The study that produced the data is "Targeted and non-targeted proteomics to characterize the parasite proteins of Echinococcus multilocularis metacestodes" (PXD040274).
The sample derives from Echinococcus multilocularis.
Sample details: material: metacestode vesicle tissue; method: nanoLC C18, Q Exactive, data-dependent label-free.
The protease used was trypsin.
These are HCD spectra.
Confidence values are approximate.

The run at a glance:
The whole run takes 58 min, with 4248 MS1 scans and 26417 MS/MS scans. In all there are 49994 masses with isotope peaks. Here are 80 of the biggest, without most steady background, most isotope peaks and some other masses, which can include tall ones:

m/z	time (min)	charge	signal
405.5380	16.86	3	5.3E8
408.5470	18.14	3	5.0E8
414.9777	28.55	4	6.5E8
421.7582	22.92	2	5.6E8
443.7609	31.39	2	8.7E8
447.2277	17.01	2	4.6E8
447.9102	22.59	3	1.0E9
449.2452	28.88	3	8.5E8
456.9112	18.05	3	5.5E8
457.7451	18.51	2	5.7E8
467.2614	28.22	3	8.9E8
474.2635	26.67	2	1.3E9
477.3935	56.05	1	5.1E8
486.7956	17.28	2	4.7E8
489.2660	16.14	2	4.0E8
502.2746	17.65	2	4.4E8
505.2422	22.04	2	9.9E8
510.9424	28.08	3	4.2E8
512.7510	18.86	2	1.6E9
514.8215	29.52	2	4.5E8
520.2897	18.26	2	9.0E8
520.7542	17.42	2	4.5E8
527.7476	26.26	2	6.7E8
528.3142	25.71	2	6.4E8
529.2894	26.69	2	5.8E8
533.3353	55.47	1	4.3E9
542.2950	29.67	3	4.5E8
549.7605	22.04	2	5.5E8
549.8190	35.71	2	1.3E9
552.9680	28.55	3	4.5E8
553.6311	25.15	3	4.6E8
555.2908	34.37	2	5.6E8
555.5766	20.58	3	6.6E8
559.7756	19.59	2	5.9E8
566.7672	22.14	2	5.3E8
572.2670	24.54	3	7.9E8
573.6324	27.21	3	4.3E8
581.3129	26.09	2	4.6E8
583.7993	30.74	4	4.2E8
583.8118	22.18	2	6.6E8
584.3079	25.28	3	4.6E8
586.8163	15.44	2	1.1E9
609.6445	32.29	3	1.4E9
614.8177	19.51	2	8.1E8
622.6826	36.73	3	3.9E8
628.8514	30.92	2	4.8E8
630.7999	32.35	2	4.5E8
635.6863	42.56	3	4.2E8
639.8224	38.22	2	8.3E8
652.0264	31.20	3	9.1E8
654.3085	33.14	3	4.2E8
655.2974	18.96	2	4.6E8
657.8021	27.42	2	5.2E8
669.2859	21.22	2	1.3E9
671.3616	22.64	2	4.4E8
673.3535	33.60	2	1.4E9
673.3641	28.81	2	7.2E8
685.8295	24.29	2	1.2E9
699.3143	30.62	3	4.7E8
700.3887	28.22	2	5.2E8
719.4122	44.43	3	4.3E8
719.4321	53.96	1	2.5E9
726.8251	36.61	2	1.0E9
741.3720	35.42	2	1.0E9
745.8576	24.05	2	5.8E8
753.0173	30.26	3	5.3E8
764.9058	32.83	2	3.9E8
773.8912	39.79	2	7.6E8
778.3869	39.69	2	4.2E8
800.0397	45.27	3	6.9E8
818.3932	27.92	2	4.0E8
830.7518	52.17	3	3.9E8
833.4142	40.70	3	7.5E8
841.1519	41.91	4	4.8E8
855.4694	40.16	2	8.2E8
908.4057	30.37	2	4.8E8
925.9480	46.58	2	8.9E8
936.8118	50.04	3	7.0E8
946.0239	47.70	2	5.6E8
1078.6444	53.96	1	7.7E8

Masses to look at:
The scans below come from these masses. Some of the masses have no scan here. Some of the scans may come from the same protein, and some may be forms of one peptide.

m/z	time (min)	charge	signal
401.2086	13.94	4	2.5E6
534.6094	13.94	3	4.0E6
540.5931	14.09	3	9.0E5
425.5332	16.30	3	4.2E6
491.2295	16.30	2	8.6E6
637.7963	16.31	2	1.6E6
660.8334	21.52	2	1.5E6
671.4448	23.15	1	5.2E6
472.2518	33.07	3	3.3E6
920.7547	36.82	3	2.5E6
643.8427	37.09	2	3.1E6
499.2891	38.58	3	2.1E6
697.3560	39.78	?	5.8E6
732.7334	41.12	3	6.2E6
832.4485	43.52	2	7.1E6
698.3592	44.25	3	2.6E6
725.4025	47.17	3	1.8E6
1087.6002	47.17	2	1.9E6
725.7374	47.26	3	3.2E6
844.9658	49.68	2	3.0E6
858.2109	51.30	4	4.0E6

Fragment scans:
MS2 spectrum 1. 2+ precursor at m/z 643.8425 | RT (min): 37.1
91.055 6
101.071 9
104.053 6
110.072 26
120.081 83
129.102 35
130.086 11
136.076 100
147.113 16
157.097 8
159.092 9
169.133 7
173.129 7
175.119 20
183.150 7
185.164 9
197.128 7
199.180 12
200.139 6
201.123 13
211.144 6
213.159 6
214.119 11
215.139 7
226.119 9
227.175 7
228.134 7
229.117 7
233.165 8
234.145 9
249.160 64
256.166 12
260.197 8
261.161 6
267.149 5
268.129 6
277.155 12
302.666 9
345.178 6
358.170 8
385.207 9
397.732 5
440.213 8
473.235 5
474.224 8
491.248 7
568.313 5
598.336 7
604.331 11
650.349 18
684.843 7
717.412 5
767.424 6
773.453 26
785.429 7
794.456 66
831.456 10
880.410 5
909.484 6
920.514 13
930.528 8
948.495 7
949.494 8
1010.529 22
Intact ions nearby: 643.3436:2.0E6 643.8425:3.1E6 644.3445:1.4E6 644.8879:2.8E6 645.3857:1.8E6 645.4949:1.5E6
Assignments:
* 120.081 = F immonium
* 136.076 = Y immonium
* 169.133 = int PV-CO
* 175.119 = y1
* 185.164 = int VL-CO
* 197.128 = int PV
* 213.159 = int VL
* 215.139 = int IT
* 233.165 = int LF-CO
* 249.160 = a2
* 261.161 = int LF
* 277.155 = b2
* 397.732 = y6^2
* 598.336 = y4
* 794.456 = y6
* 909.484 = y7
* 949.494 = b8
* 1010.529 = y8
Putative peptide: YITDPVLFYR - 0.99
Source protein: Tubulin tyrosine ligase protein 12 (EmuJ_000041800, A0A087VX34)

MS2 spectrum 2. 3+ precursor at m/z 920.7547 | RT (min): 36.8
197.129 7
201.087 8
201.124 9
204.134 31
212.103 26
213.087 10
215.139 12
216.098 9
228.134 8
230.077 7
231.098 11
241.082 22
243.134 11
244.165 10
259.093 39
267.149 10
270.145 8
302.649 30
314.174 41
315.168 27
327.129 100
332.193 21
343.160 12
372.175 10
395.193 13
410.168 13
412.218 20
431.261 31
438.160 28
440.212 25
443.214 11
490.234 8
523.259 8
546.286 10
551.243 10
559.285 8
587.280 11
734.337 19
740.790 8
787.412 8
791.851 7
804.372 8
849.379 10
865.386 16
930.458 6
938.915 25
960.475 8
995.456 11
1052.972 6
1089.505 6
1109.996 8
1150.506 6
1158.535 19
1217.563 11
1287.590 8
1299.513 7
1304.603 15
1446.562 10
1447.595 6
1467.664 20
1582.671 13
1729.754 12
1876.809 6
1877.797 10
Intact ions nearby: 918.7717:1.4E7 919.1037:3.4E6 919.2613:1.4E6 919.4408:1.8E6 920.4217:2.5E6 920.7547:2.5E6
Assignments:
* 201.087 = int AE
* 204.134 = y2
* 212.103 = int PN
* 215.139 = int LE-CO
* 216.098 = int SGA
* 228.134 = int VQ
* 230.077 = int ND
* 231.098 = int EE-CO
* 241.082 = int EE-H2O
* 243.134 = int LE
* 259.093 = int EE
* 314.174 = b3
* 315.168 = y3-NH3
* 327.129 = int PND
* 332.193 = y3
* 343.160 = int NDI
* 372.175 = int LEE
* 410.168 = int FFD
* 431.261 = y4
* 440.212 = int PNDI
* 443.214 = b4
* 546.286 = y5
* 587.280 = int PNDIF
* 734.337 = y13^2
* 791.851 = y14^2
* 804.372 = y7
* 865.386 = y15^2
* 938.915 = y16^2
* 960.475 = y8
* 995.456 = y17^2
* 1052.972 = y18^2
* 1089.505 = y9
* 1109.996 = y19^2
* 1158.535 = y20^2
* 1217.563 = y11
* 1304.603 = y12
* 1467.664 = y13
* 1582.671 = y14
* 1729.754 = y15
* 1876.809 = y16
Putative peptide: ALEEPNDIFFDYSGAEREEDVQGK as its M+2 isotope - 0.99
Source protein: Dynein intermediate chain (A0A068Y5H7)

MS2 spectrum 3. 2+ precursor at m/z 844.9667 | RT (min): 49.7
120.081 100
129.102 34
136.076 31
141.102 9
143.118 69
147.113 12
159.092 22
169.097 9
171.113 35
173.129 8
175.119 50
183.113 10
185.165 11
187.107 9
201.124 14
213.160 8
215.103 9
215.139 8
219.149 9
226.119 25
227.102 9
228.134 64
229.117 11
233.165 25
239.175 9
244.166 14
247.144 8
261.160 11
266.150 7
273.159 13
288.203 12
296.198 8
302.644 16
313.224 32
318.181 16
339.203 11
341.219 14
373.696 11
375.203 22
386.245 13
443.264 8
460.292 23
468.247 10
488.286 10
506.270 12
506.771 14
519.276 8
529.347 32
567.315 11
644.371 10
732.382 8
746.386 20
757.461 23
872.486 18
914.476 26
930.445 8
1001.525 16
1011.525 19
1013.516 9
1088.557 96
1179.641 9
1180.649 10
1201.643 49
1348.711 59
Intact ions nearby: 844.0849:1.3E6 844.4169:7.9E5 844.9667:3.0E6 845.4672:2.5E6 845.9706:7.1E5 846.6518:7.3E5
Assignments:
* 120.081 = F immonium
* 143.118 = a2
* 171.113 = b2
* 173.129 = int IS-CO
* 175.119 = y1
* 183.113 = int IS-H2O
* 201.124 = int IS
* 228.134 = b3
* 229.117 = int DL
* 233.165 = int IF-CO
* 261.160 = int IF
* 288.203 = y2
* 313.224 = a4
* 318.181 = int GIF
* 341.219 = b4
* 460.292 = a5
* 488.286 = b5
* 529.347 = y4
* 644.371 = y5
* 757.461 = y6
* 872.486 = y7
* 1001.525 = y8
* 1088.557 = y9
* 1201.643 = y10
* 1348.711 = y11
Putative peptide: GLGIFISEDLDQILR - 0.99
Source protein: Tubulin tyrosine ligase protein 12 (EmuJ_000041800, A0A087VX34)

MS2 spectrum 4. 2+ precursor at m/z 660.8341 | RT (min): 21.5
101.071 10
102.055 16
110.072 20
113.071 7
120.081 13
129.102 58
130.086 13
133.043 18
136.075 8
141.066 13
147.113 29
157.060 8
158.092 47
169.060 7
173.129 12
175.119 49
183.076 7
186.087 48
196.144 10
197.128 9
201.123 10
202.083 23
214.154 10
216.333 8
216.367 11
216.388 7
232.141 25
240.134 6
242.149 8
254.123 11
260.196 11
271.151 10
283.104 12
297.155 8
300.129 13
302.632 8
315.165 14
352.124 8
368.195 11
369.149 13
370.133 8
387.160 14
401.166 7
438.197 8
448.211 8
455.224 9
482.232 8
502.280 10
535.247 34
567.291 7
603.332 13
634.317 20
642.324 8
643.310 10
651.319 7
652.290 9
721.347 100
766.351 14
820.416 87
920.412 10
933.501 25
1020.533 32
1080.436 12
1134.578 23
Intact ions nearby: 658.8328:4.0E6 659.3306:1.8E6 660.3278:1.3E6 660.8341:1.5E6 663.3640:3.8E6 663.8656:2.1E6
Assignments:
* 102.055 = E immonium
* 158.092 = a2
* 169.060 = b2-NH3
* 173.129 = int SL-CO
* 175.119 = y1
* 186.087 = b2
* 201.123 = int SL
* 202.083 = int NS
* 232.141 = y2
* 283.104 = b3-NH3
* 297.155 = int NSL-H2O
* 300.129 = b3
* 315.165 = int NSL
* 369.149 = b4-H2O
* 370.133 = b4-NH3
* 387.160 = b4
* 448.211 = y4
* 482.232 = b5-H2O
* 535.247 = y5
* 634.317 = y6
* 721.347 = y7
* 820.416 = y8
* 933.501 = y9
* 1020.533 = y10
* 1134.578 = y11
Putative peptide: NANSLVSVSSEGR as its M+1 isotope - 0.99
Source protein: Dynein intermediate chain (A0A068Y5H7)

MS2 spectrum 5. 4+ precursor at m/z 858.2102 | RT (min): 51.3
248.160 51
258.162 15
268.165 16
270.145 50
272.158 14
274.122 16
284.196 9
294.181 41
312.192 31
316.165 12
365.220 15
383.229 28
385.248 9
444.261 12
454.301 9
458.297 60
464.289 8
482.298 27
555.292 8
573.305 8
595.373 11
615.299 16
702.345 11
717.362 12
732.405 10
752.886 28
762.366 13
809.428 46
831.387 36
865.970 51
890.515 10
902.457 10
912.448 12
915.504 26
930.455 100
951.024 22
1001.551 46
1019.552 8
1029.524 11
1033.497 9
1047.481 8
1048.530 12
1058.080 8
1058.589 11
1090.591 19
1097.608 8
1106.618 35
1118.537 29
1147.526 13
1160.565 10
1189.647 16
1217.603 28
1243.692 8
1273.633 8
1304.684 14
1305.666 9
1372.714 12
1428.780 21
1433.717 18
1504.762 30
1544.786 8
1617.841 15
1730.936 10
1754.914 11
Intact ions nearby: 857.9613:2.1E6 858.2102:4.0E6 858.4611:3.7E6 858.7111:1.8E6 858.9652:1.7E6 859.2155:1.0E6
Assignments:
* 248.160 = y2
* 268.165 = int VPA
* 270.145 = b3-H2O
* 272.158 = int TAV
* 284.196 = int AVI
* 294.181 = int PLT-H2O
* 312.192 = int PLT
* 316.165 = int PAF
* 383.229 = int PLTA
* 444.261 = int PAFK
* 458.297 = y4
* 482.298 = int PLTAV
* 573.305 = int PAFKE
* 702.345 = int PAFKEE
* 717.362 = y12^2
* 752.886 = y13^2
* 809.428 = y14^2
* 865.970 = y15^2
* 890.515 = y7
* 915.504 = y16^2
* 951.024 = y17^2
* 1001.551 = y18^2
* 1019.552 = y8
* 1058.080 = y19^2
* 1058.589 = y19^2+i
* 1090.591 = y9
* 1097.608 = y20-H2O^2
* 1106.618 = y20^2
* 1118.537 = b10
* 1189.647 = y10
* 1217.603 = b11
* 1304.684 = y11
* 1433.717 = y12
* 1504.762 = y13
* 1617.841 = y14
* 1730.936 = y15
Putative peptide: TSVPAFKEEEVPLTAVIIAEDVAERFEPITK as its M+1 isotope - 0.99
Source protein: Translation initiation factor eIF2B subunit epsilon (EmuJ_001094700, A0A068YLY1)

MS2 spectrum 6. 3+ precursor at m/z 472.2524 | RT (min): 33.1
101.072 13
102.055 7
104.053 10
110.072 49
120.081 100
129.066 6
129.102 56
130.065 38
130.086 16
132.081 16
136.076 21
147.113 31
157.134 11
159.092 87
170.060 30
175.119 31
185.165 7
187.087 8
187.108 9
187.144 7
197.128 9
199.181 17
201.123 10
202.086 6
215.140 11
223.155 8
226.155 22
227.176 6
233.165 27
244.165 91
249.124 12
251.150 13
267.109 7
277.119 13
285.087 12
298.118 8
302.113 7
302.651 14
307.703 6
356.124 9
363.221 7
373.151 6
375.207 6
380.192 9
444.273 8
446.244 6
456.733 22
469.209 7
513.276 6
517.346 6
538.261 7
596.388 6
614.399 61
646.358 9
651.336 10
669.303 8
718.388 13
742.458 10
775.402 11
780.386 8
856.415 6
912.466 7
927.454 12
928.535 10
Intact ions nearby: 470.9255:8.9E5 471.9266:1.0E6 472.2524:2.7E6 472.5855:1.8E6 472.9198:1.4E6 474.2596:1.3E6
Assignments:
* 102.055 = E immonium
* 104.053 = M immonium
* 110.072 = H immonium
* 120.081 = F immonium
* 129.102 = y1-H2O
* 130.086 = y1-NH3
* 147.113 = y1
* 226.155 = y2-H2O
* 233.165 = a2
* 244.165 = y2
* 375.207 = y3
* 380.192 = int ELH
* 446.244 = y4
* 456.733 = y8^2
* 513.276 = y9^2
* 646.358 = y6
* 651.336 = y11^2
* 775.402 = y7
* 856.415 = b7
* 912.466 = y8
Putative peptide: LFELHESLAMPK - 0.99
Source protein: Dynein intermediate chain (A0A068Y5H7)

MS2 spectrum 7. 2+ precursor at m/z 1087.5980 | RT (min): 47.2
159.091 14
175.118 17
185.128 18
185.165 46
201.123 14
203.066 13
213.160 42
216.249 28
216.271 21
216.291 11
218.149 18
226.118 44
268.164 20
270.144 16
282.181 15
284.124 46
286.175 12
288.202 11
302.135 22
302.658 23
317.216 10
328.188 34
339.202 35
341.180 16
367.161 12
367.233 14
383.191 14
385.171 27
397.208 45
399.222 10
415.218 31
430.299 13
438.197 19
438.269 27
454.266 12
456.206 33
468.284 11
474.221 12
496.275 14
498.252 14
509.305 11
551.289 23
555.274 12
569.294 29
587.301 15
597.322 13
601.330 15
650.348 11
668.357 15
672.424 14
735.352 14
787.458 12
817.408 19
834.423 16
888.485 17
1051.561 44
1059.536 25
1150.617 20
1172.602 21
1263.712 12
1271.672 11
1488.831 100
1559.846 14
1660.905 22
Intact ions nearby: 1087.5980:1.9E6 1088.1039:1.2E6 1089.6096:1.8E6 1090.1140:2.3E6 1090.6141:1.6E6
Assignments:
* 185.165 = a2
* 201.123 = y2-NH3
* 213.160 = b2
* 218.149 = y2
* 270.144 = int TAP
* 284.124 = int VDS-H2O
* 302.135 = int VDS
* 317.216 = y3
* 328.188 = b3
* 339.202 = int PQL
* 397.208 = b4-H2O
* 415.218 = b4
* 430.299 = y4
* 438.269 = int PQLV
* 496.275 = b5-H2O
* 597.322 = b6-H2O
* 601.330 = int PQLVY
* 668.357 = b7-H2O
* 672.424 = y6
* 787.458 = y7
* 888.485 = y8
* 1051.561 = y9
* 1150.617 = y10
* 1263.712 = y11
* 1488.831 = y13
* 1559.846 = y14
* 1660.905 = y15
Putative peptide: LVDSVTAPQLVYTDLELVAK - 0.99
Source protein: Tubulin tyrosine ligase protein 12 (EmuJ_000041800, A0A087VX34)

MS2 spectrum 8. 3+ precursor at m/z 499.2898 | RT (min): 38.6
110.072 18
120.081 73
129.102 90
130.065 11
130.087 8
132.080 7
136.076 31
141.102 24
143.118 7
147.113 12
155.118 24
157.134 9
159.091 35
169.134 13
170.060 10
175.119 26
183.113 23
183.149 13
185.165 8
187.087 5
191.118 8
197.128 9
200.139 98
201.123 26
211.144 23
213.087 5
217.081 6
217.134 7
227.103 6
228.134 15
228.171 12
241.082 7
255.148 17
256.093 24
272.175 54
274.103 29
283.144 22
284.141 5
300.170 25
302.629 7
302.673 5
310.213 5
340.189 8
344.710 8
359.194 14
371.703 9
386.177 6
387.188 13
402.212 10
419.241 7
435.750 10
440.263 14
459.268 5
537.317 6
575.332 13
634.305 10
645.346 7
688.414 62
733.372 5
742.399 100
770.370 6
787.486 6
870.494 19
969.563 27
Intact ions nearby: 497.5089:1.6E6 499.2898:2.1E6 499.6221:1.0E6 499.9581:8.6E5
Assignments:
* 159.091 = W immonium
* 175.119 = y1
* 200.139 = a2
* 228.134 = b2
* 371.703 = y6^2
* 435.750 = y7^2
* 459.268 = y4
* 645.346 = y5
* 742.399 = y6
* 870.494 = y7
* 969.563 = y8
Putative peptide: NIWIVKPWNLGR - 0.99
Source protein: Tubulin tyrosine ligase protein 12 (EmuJ_000041800, A0A087VX34)

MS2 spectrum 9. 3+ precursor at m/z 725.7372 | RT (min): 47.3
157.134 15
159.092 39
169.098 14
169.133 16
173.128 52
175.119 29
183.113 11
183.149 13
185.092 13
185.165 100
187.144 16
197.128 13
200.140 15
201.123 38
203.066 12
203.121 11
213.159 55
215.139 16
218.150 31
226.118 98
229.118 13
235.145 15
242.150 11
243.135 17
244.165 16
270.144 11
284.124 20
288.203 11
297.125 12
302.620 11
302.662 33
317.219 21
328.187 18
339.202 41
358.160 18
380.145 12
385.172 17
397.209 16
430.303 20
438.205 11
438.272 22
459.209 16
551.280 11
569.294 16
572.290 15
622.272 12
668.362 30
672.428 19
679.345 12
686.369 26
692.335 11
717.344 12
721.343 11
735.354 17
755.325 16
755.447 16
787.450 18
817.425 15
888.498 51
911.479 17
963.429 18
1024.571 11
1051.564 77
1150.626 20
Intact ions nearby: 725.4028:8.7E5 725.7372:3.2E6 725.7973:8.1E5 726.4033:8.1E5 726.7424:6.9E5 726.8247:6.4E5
Assignments:
* 185.165 = a2
* 200.140 = y2-H2O
* 201.123 = y2-NH3
* 213.159 = b2
* 218.150 = y2
* 270.144 = int TAP
* 317.219 = y3
* 328.187 = b3
* 339.202 = int PQL
* 358.160 = int DLE
* 380.145 = int YTD
* 397.209 = b4-H2O
* 430.303 = y4
* 438.272 = int PQLV
* 459.209 = int TDLE
* 668.362 = b7-H2O
* 672.428 = y6
* 686.369 = b7
* 787.450 = y7
* 888.498 = y8
* 911.479 = b9
* 1024.571 = b10
* 1051.564 = y9
* 1150.626 = y10
Putative peptide: LVDSVTAPQLVYTDLELVAK as its M+1 isotope - 0.99
Source protein: Tubulin tyrosine ligase protein 12 (EmuJ_000041800, A0A087VX34)

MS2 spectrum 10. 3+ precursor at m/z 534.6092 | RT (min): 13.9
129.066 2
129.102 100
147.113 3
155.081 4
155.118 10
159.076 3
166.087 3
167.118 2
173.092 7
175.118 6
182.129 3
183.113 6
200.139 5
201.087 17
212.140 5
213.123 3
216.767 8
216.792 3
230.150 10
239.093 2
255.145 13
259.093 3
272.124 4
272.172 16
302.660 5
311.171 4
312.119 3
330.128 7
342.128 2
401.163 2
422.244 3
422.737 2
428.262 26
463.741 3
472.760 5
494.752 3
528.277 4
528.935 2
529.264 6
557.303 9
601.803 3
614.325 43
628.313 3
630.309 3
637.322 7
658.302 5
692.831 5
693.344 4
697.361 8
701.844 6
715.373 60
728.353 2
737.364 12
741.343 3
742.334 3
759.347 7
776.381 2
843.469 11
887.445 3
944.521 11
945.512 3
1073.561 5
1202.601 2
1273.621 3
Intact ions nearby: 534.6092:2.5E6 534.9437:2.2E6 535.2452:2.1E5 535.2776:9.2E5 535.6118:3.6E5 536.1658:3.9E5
Assignments:
* 159.076 = int TG
* 173.092 = int AE-CO
* 175.118 = y1
* 182.129 = b2-H2O
* 183.113 = b2-NH3
* 200.139 = b2
* 201.087 = int AE
* 212.140 = int TK-H2O
* 230.150 = int TK
* 255.145 = y2-NH3
* 259.093 = int EE
* 272.124 = int AEA
* 272.172 = y2
* 311.171 = b3-H2O
* 312.119 = int EAE-H2O
* 330.128 = int EAE
* 422.244 = y8^2
* 428.262 = y4
* 472.760 = y9^2
* 494.752 = b9^2
* 528.277 = y10-H2O^2
* 528.935 = prec-NH3^3
* 529.264 = b5
* 557.303 = y5
* 601.803 = y11^2
* 614.325 = y6
* 628.313 = y12-H2O^2
* 630.309 = a6
* 637.322 = y12^2
* 658.302 = b6
* 692.831 = y13-H2O^2
* 697.361 = y7-H2O
* 701.844 = y13^2
* 715.373 = y7
* 728.353 = y14-H2O^2
* 737.364 = y14^2
* 741.343 = b7-H2O
* 742.334 = b7-NH3
* 759.347 = b7
* 843.469 = y8
* 887.445 = b8
* 944.521 = y9
* 1073.561 = y10
* 1202.601 = y11
* 1273.621 = y12
Putative peptide: KAEAEETKTGEGVPR - 0.99
Source protein: Calreticulin (A0A068Y3H4)

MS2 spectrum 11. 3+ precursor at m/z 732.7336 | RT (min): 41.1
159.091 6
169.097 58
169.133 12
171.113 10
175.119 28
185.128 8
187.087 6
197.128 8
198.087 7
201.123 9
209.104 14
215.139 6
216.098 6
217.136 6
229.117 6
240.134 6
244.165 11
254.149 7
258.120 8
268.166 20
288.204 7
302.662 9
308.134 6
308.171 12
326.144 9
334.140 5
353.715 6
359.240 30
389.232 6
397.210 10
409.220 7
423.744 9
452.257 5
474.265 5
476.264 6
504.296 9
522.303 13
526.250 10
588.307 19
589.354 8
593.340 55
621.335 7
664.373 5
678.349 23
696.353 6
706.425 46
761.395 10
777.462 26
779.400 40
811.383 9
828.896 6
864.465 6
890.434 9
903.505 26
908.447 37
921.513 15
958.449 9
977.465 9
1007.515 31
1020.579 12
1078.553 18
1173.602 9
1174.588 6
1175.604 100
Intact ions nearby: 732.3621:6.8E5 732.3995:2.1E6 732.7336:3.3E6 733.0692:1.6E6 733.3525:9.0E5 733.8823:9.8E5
Assignments: no ion series assigned
Putative peptide: unassigned

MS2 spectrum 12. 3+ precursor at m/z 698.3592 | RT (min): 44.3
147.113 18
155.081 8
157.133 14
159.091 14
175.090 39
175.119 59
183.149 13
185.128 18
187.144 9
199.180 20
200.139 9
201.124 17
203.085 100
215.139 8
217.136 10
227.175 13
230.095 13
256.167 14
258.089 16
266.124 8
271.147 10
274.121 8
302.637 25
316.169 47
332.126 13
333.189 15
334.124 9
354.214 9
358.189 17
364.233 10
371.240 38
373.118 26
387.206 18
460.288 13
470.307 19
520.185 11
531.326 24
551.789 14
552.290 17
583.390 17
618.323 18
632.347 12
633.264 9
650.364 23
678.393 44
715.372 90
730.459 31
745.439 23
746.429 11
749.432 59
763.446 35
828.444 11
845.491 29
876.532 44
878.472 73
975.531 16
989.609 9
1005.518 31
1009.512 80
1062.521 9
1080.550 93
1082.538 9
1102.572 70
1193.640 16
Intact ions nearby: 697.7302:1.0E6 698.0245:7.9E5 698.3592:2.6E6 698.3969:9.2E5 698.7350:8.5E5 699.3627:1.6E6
Assignments:
* 175.119 = y1
* 333.189 = y3
* 358.189 = y7^2
* 618.323 = y6
* 715.372 = y7
* 828.444 = y8
* 975.531 = y9
Putative peptide: SSNPITATC(cam)LAFLPGLDASR as its M+2 isotope - 0.90
Source protein: Dynein intermediate chain (A0A068Y5H7)

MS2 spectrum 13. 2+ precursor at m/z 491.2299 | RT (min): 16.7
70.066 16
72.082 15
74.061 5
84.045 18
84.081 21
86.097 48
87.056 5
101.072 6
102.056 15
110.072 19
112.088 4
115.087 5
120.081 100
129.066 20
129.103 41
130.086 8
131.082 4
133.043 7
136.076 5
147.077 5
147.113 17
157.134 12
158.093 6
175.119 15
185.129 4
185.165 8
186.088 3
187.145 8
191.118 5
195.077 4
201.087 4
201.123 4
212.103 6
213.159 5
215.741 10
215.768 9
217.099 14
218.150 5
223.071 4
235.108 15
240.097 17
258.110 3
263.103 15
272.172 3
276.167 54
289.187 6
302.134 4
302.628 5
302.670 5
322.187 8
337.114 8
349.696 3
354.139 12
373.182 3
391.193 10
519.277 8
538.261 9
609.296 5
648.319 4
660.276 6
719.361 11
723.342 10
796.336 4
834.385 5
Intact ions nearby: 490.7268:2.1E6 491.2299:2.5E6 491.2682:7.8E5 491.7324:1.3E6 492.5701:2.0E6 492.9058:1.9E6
Assignments:
* 74.061 = T immonium
* 84.045 = E-H2O immonium
* 84.081 = K-NH3 immonium
* 102.056 = E immonium
* 120.081 = F immonium
* 129.103 = y1-H2O
* 130.086 = y1-NH3
* 147.113 = y1
* 201.123 = y2-NH3
* 218.150 = y2
* 235.108 = a2
* 263.103 = b2
* 289.187 = y3
* 302.134 = int AET
* 519.277 = y5
* 648.319 = y6
* 719.361 = y7
* 834.385 = y8
Putative peptide: FDAETEAAK - 0.99
Source protein: Calreticulin (A0A068Y3H4)

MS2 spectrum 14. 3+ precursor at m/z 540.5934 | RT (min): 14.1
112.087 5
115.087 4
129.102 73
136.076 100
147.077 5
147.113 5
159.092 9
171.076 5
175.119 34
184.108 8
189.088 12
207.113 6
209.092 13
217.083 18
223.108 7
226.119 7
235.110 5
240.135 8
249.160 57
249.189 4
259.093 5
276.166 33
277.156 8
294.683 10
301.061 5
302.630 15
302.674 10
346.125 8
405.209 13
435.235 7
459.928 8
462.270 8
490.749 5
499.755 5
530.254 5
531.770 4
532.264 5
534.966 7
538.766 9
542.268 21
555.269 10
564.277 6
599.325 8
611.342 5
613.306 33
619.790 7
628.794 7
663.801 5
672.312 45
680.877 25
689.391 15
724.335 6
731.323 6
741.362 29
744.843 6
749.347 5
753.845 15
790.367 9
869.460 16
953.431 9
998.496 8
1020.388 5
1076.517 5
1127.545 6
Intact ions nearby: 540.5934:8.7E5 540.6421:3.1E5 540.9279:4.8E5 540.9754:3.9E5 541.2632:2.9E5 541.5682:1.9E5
Assignments:
* 112.087 = R-NH3 immonium
* 136.076 = Y immonium
* 175.119 = y1
* 189.088 = int SE-CO
* 217.083 = int SE
* 249.160 = a2
* 259.093 = int EE
* 276.166 = y2
* 277.156 = b2
* 346.125 = int SEE
* 405.209 = y3
* 435.235 = y7^2
* 490.749 = y8-H2O^2
* 499.755 = y8^2
* 542.268 = y4
* 555.269 = y9-H2O^2
* 564.277 = y9^2
* 613.306 = y5
* 619.790 = y10-H2O^2
* 628.794 = y10^2
* 663.801 = b11-H2O^2
* 672.312 = y11^2
* 724.335 = y6-NH3
* 741.362 = y6
* 744.843 = y12-H2O^2
* 753.845 = y12^2
* 869.460 = y7
* 998.496 = y8
* 1127.545 = y9
Putative peptide: IYSEEEKQAHETR - 0.99
Source protein: Fch and double sh3 domains protein 2 (EmuJ_000257850, A0A087W252)

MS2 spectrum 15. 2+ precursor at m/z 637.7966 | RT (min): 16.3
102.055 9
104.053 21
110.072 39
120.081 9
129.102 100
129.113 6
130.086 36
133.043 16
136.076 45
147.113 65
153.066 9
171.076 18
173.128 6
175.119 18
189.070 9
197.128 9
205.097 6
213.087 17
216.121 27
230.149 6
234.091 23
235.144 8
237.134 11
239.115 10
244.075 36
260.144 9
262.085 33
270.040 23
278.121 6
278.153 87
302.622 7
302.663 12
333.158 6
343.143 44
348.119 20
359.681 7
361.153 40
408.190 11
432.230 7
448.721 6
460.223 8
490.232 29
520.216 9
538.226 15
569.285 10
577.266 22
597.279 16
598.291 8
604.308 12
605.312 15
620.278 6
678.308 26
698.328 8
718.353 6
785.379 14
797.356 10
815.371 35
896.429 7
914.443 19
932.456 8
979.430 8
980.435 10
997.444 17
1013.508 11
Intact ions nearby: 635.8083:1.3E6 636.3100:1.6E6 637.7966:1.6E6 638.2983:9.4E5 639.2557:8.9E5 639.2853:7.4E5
Assignments:
* 104.053 = M immonium
* 110.072 = H immonium
* 129.102 = y1-H2O
* 130.086 = y1-NH3
* 133.043 = a1
* 147.113 = y1
* 213.087 = int PD
* 234.091 = a2
* 237.134 = int VH
* 239.115 = int HT
* 244.075 = b2-H2O
* 260.144 = y2-H2O
* 262.085 = b2
* 278.153 = y2
* 333.158 = a3
* 343.143 = b3-H2O
* 361.153 = b3
* 408.190 = y7^2
* 432.230 = a4
* 448.721 = y8-H2O^2
* 460.223 = b4
* 490.232 = y4
* 569.285 = a5
* 577.266 = y5
* 597.279 = b5
* 678.308 = y6
* 698.328 = b6
* 797.356 = y7-H2O
* 815.371 = y7
* 896.429 = y8-H2O
* 914.443 = y8
* 979.430 = b9-H2O
* 997.444 = b9
* 1013.508 = y9
Putative peptide: C(cam)TVVHTSPDMK - 0.99
Source protein: Translation initiation factor eIF2B subunit epsilon (EmuJ_001094700, A0A068YLY1)

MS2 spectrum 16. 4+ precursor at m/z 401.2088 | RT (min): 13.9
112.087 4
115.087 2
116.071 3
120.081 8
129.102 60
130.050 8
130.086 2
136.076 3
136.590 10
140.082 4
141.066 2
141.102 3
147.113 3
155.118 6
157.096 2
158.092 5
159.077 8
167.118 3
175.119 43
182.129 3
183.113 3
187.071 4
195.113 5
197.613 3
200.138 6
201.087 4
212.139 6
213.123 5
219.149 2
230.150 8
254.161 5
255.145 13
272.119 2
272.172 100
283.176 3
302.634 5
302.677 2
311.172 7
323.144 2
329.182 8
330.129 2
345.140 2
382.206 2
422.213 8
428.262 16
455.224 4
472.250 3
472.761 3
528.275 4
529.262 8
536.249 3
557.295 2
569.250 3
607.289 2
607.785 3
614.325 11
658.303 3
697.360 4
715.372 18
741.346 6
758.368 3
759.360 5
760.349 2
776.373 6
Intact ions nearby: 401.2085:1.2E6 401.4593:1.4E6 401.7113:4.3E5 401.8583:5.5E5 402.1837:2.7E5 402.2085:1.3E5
The same neutral mass as scan 10, in a different charge state and at about the same time. Recurring here: scan 10's b6, b7, y1, y2, y4, y6, y7 and y9^2.
Assignments:
* 112.087 = R-NH3 immonium
* 129.102 = int GV-CO
* 136.590 = y2^2
* 141.066 = int TG-H2O
* 157.096 = int GV
* 158.092 = y1-NH3
* 159.077 = int TG
* 175.119 = y1
* 182.129 = b2-H2O
* 183.113 = b2-NH3
* 187.071 = int GE
* 200.138 = b2
* 201.087 = int AE
* 212.139 = int TK-H2O
* 230.150 = int TK
* 254.161 = y2-H2O
* 255.145 = y2-NH3
* 272.172 = y2
* 311.172 = b3-H2O
* 329.182 = b3
* 330.129 = int EAE
* 345.140 = int TGEG
* 382.206 = b4-H2O
* 428.262 = y4
* 472.761 = y9^2
* 528.275 = y10-H2O^2
* 529.262 = b5
* 607.289 = b12-H2O^2
* 607.785 = b12-NH3^2
* 614.325 = y6
* 658.303 = b6
* 697.360 = y7-H2O
* 715.372 = y7
* 741.346 = b7-H2O
* 759.360 = b7
Putative peptide: KAEAEETKTGEGVPR - 0.99
Source protein: Calreticulin (A0A068Y3H4)

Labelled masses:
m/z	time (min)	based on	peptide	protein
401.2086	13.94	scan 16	KAEAEETKTGEGVPR	Calreticulin (A0A068Y3H4)
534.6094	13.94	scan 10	KAEAEETKTGEGVPR	Calreticulin (A0A068Y3H4)
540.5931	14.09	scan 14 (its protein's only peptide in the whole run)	IYSEEEKQAHETR	Fch and double sh3 domains protein 2 (A0A087W252) (rests on one peptide)
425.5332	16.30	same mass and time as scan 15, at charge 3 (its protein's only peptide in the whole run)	C(cam)TVVHTSPDMK	Translation initiation factor eIF2B subunit epsilon (A0A068YLY1) (rests on one peptide)
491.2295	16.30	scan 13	FDAETEAAK	Calreticulin (A0A068Y3H4)
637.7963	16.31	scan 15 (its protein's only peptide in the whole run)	C(cam)TVVHTSPDMK	Translation initiation factor eIF2B subunit epsilon (A0A068YLY1) (rests on one peptide)
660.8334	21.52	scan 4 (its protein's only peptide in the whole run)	NANSLVSVSSEGR as its M+1 isotope	Dynein intermediate chain (A0A068Y5H7) (rests on one peptide)
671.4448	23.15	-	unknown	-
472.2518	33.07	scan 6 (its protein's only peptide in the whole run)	LFELHESLAMPK	Dynein intermediate chain (A0A068Y5H7) (rests on one peptide)
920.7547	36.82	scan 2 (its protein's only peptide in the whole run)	ALEEPNDIFFDYSGAEREEDVQGK as its M+2 isotope	Dynein intermediate chain (A0A068Y5H7) (rests on one peptide)
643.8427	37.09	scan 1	YITDPVLFYR	Tubulin tyrosine ligase protein 12 (A0A087VX34)
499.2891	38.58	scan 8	NIWIVKPWNLGR	Tubulin tyrosine ligase protein 12 (A0A087VX34)
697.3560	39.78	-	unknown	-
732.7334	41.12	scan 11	unknown	-
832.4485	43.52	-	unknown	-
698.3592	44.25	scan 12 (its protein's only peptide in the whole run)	SSNPITATC(cam)LAFLPGLDASR as its M+2 isotope	Dynein intermediate chain (A0A068Y5H7) (rests on one peptide)
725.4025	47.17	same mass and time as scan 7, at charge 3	LVDSVTAPQLVYTDLELVAK	Tubulin tyrosine ligase protein 12 (A0A087VX34)
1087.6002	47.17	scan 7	LVDSVTAPQLVYTDLELVAK	Tubulin tyrosine ligase protein 12 (A0A087VX34)
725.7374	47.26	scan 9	LVDSVTAPQLVYTDLELVAK as its M+1 isotope	Tubulin tyrosine ligase protein 12 (A0A087VX34)
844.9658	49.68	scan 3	GLGIFISEDLDQILR	Tubulin tyrosine ligase protein 12 (A0A087VX34)
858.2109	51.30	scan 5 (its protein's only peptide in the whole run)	TSVPAFKEEEVPLTAVIIAEDVAERFEPITK as its M+1 isotope	Translation initiation factor eIF2B subunit epsilon (A0A068YLY1) (rests on one peptide)

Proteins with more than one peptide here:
- Scans 1, 3, 7, 8 and 9: 4 peptides of Tubulin tyrosine ligase protein 12 (EmuJ_000041800, A0A087VX34). These scans cover residues 274-293, 468-494 and 506-515 of its 702 residues.
- Scans 2, 4, 6 and 12: 4 peptides of Dynein intermediate chain (A0A068Y5H7). These scans cover residues 230-253, 403-415, 449-468 and 633-644 of its 679 residues.
- Scans 5 and 15: 2 peptides of Translation initiation factor eIF2B subunit epsilon (EmuJ_001094700, A0A068YLY1). These scans cover residues 12-42 and 181-191 of its 750 residues.
- Scans 10, 13 and 16: 2 peptides of Calreticulin (A0A068Y3H4). These scans cover residues 347-370 of its 418 residues.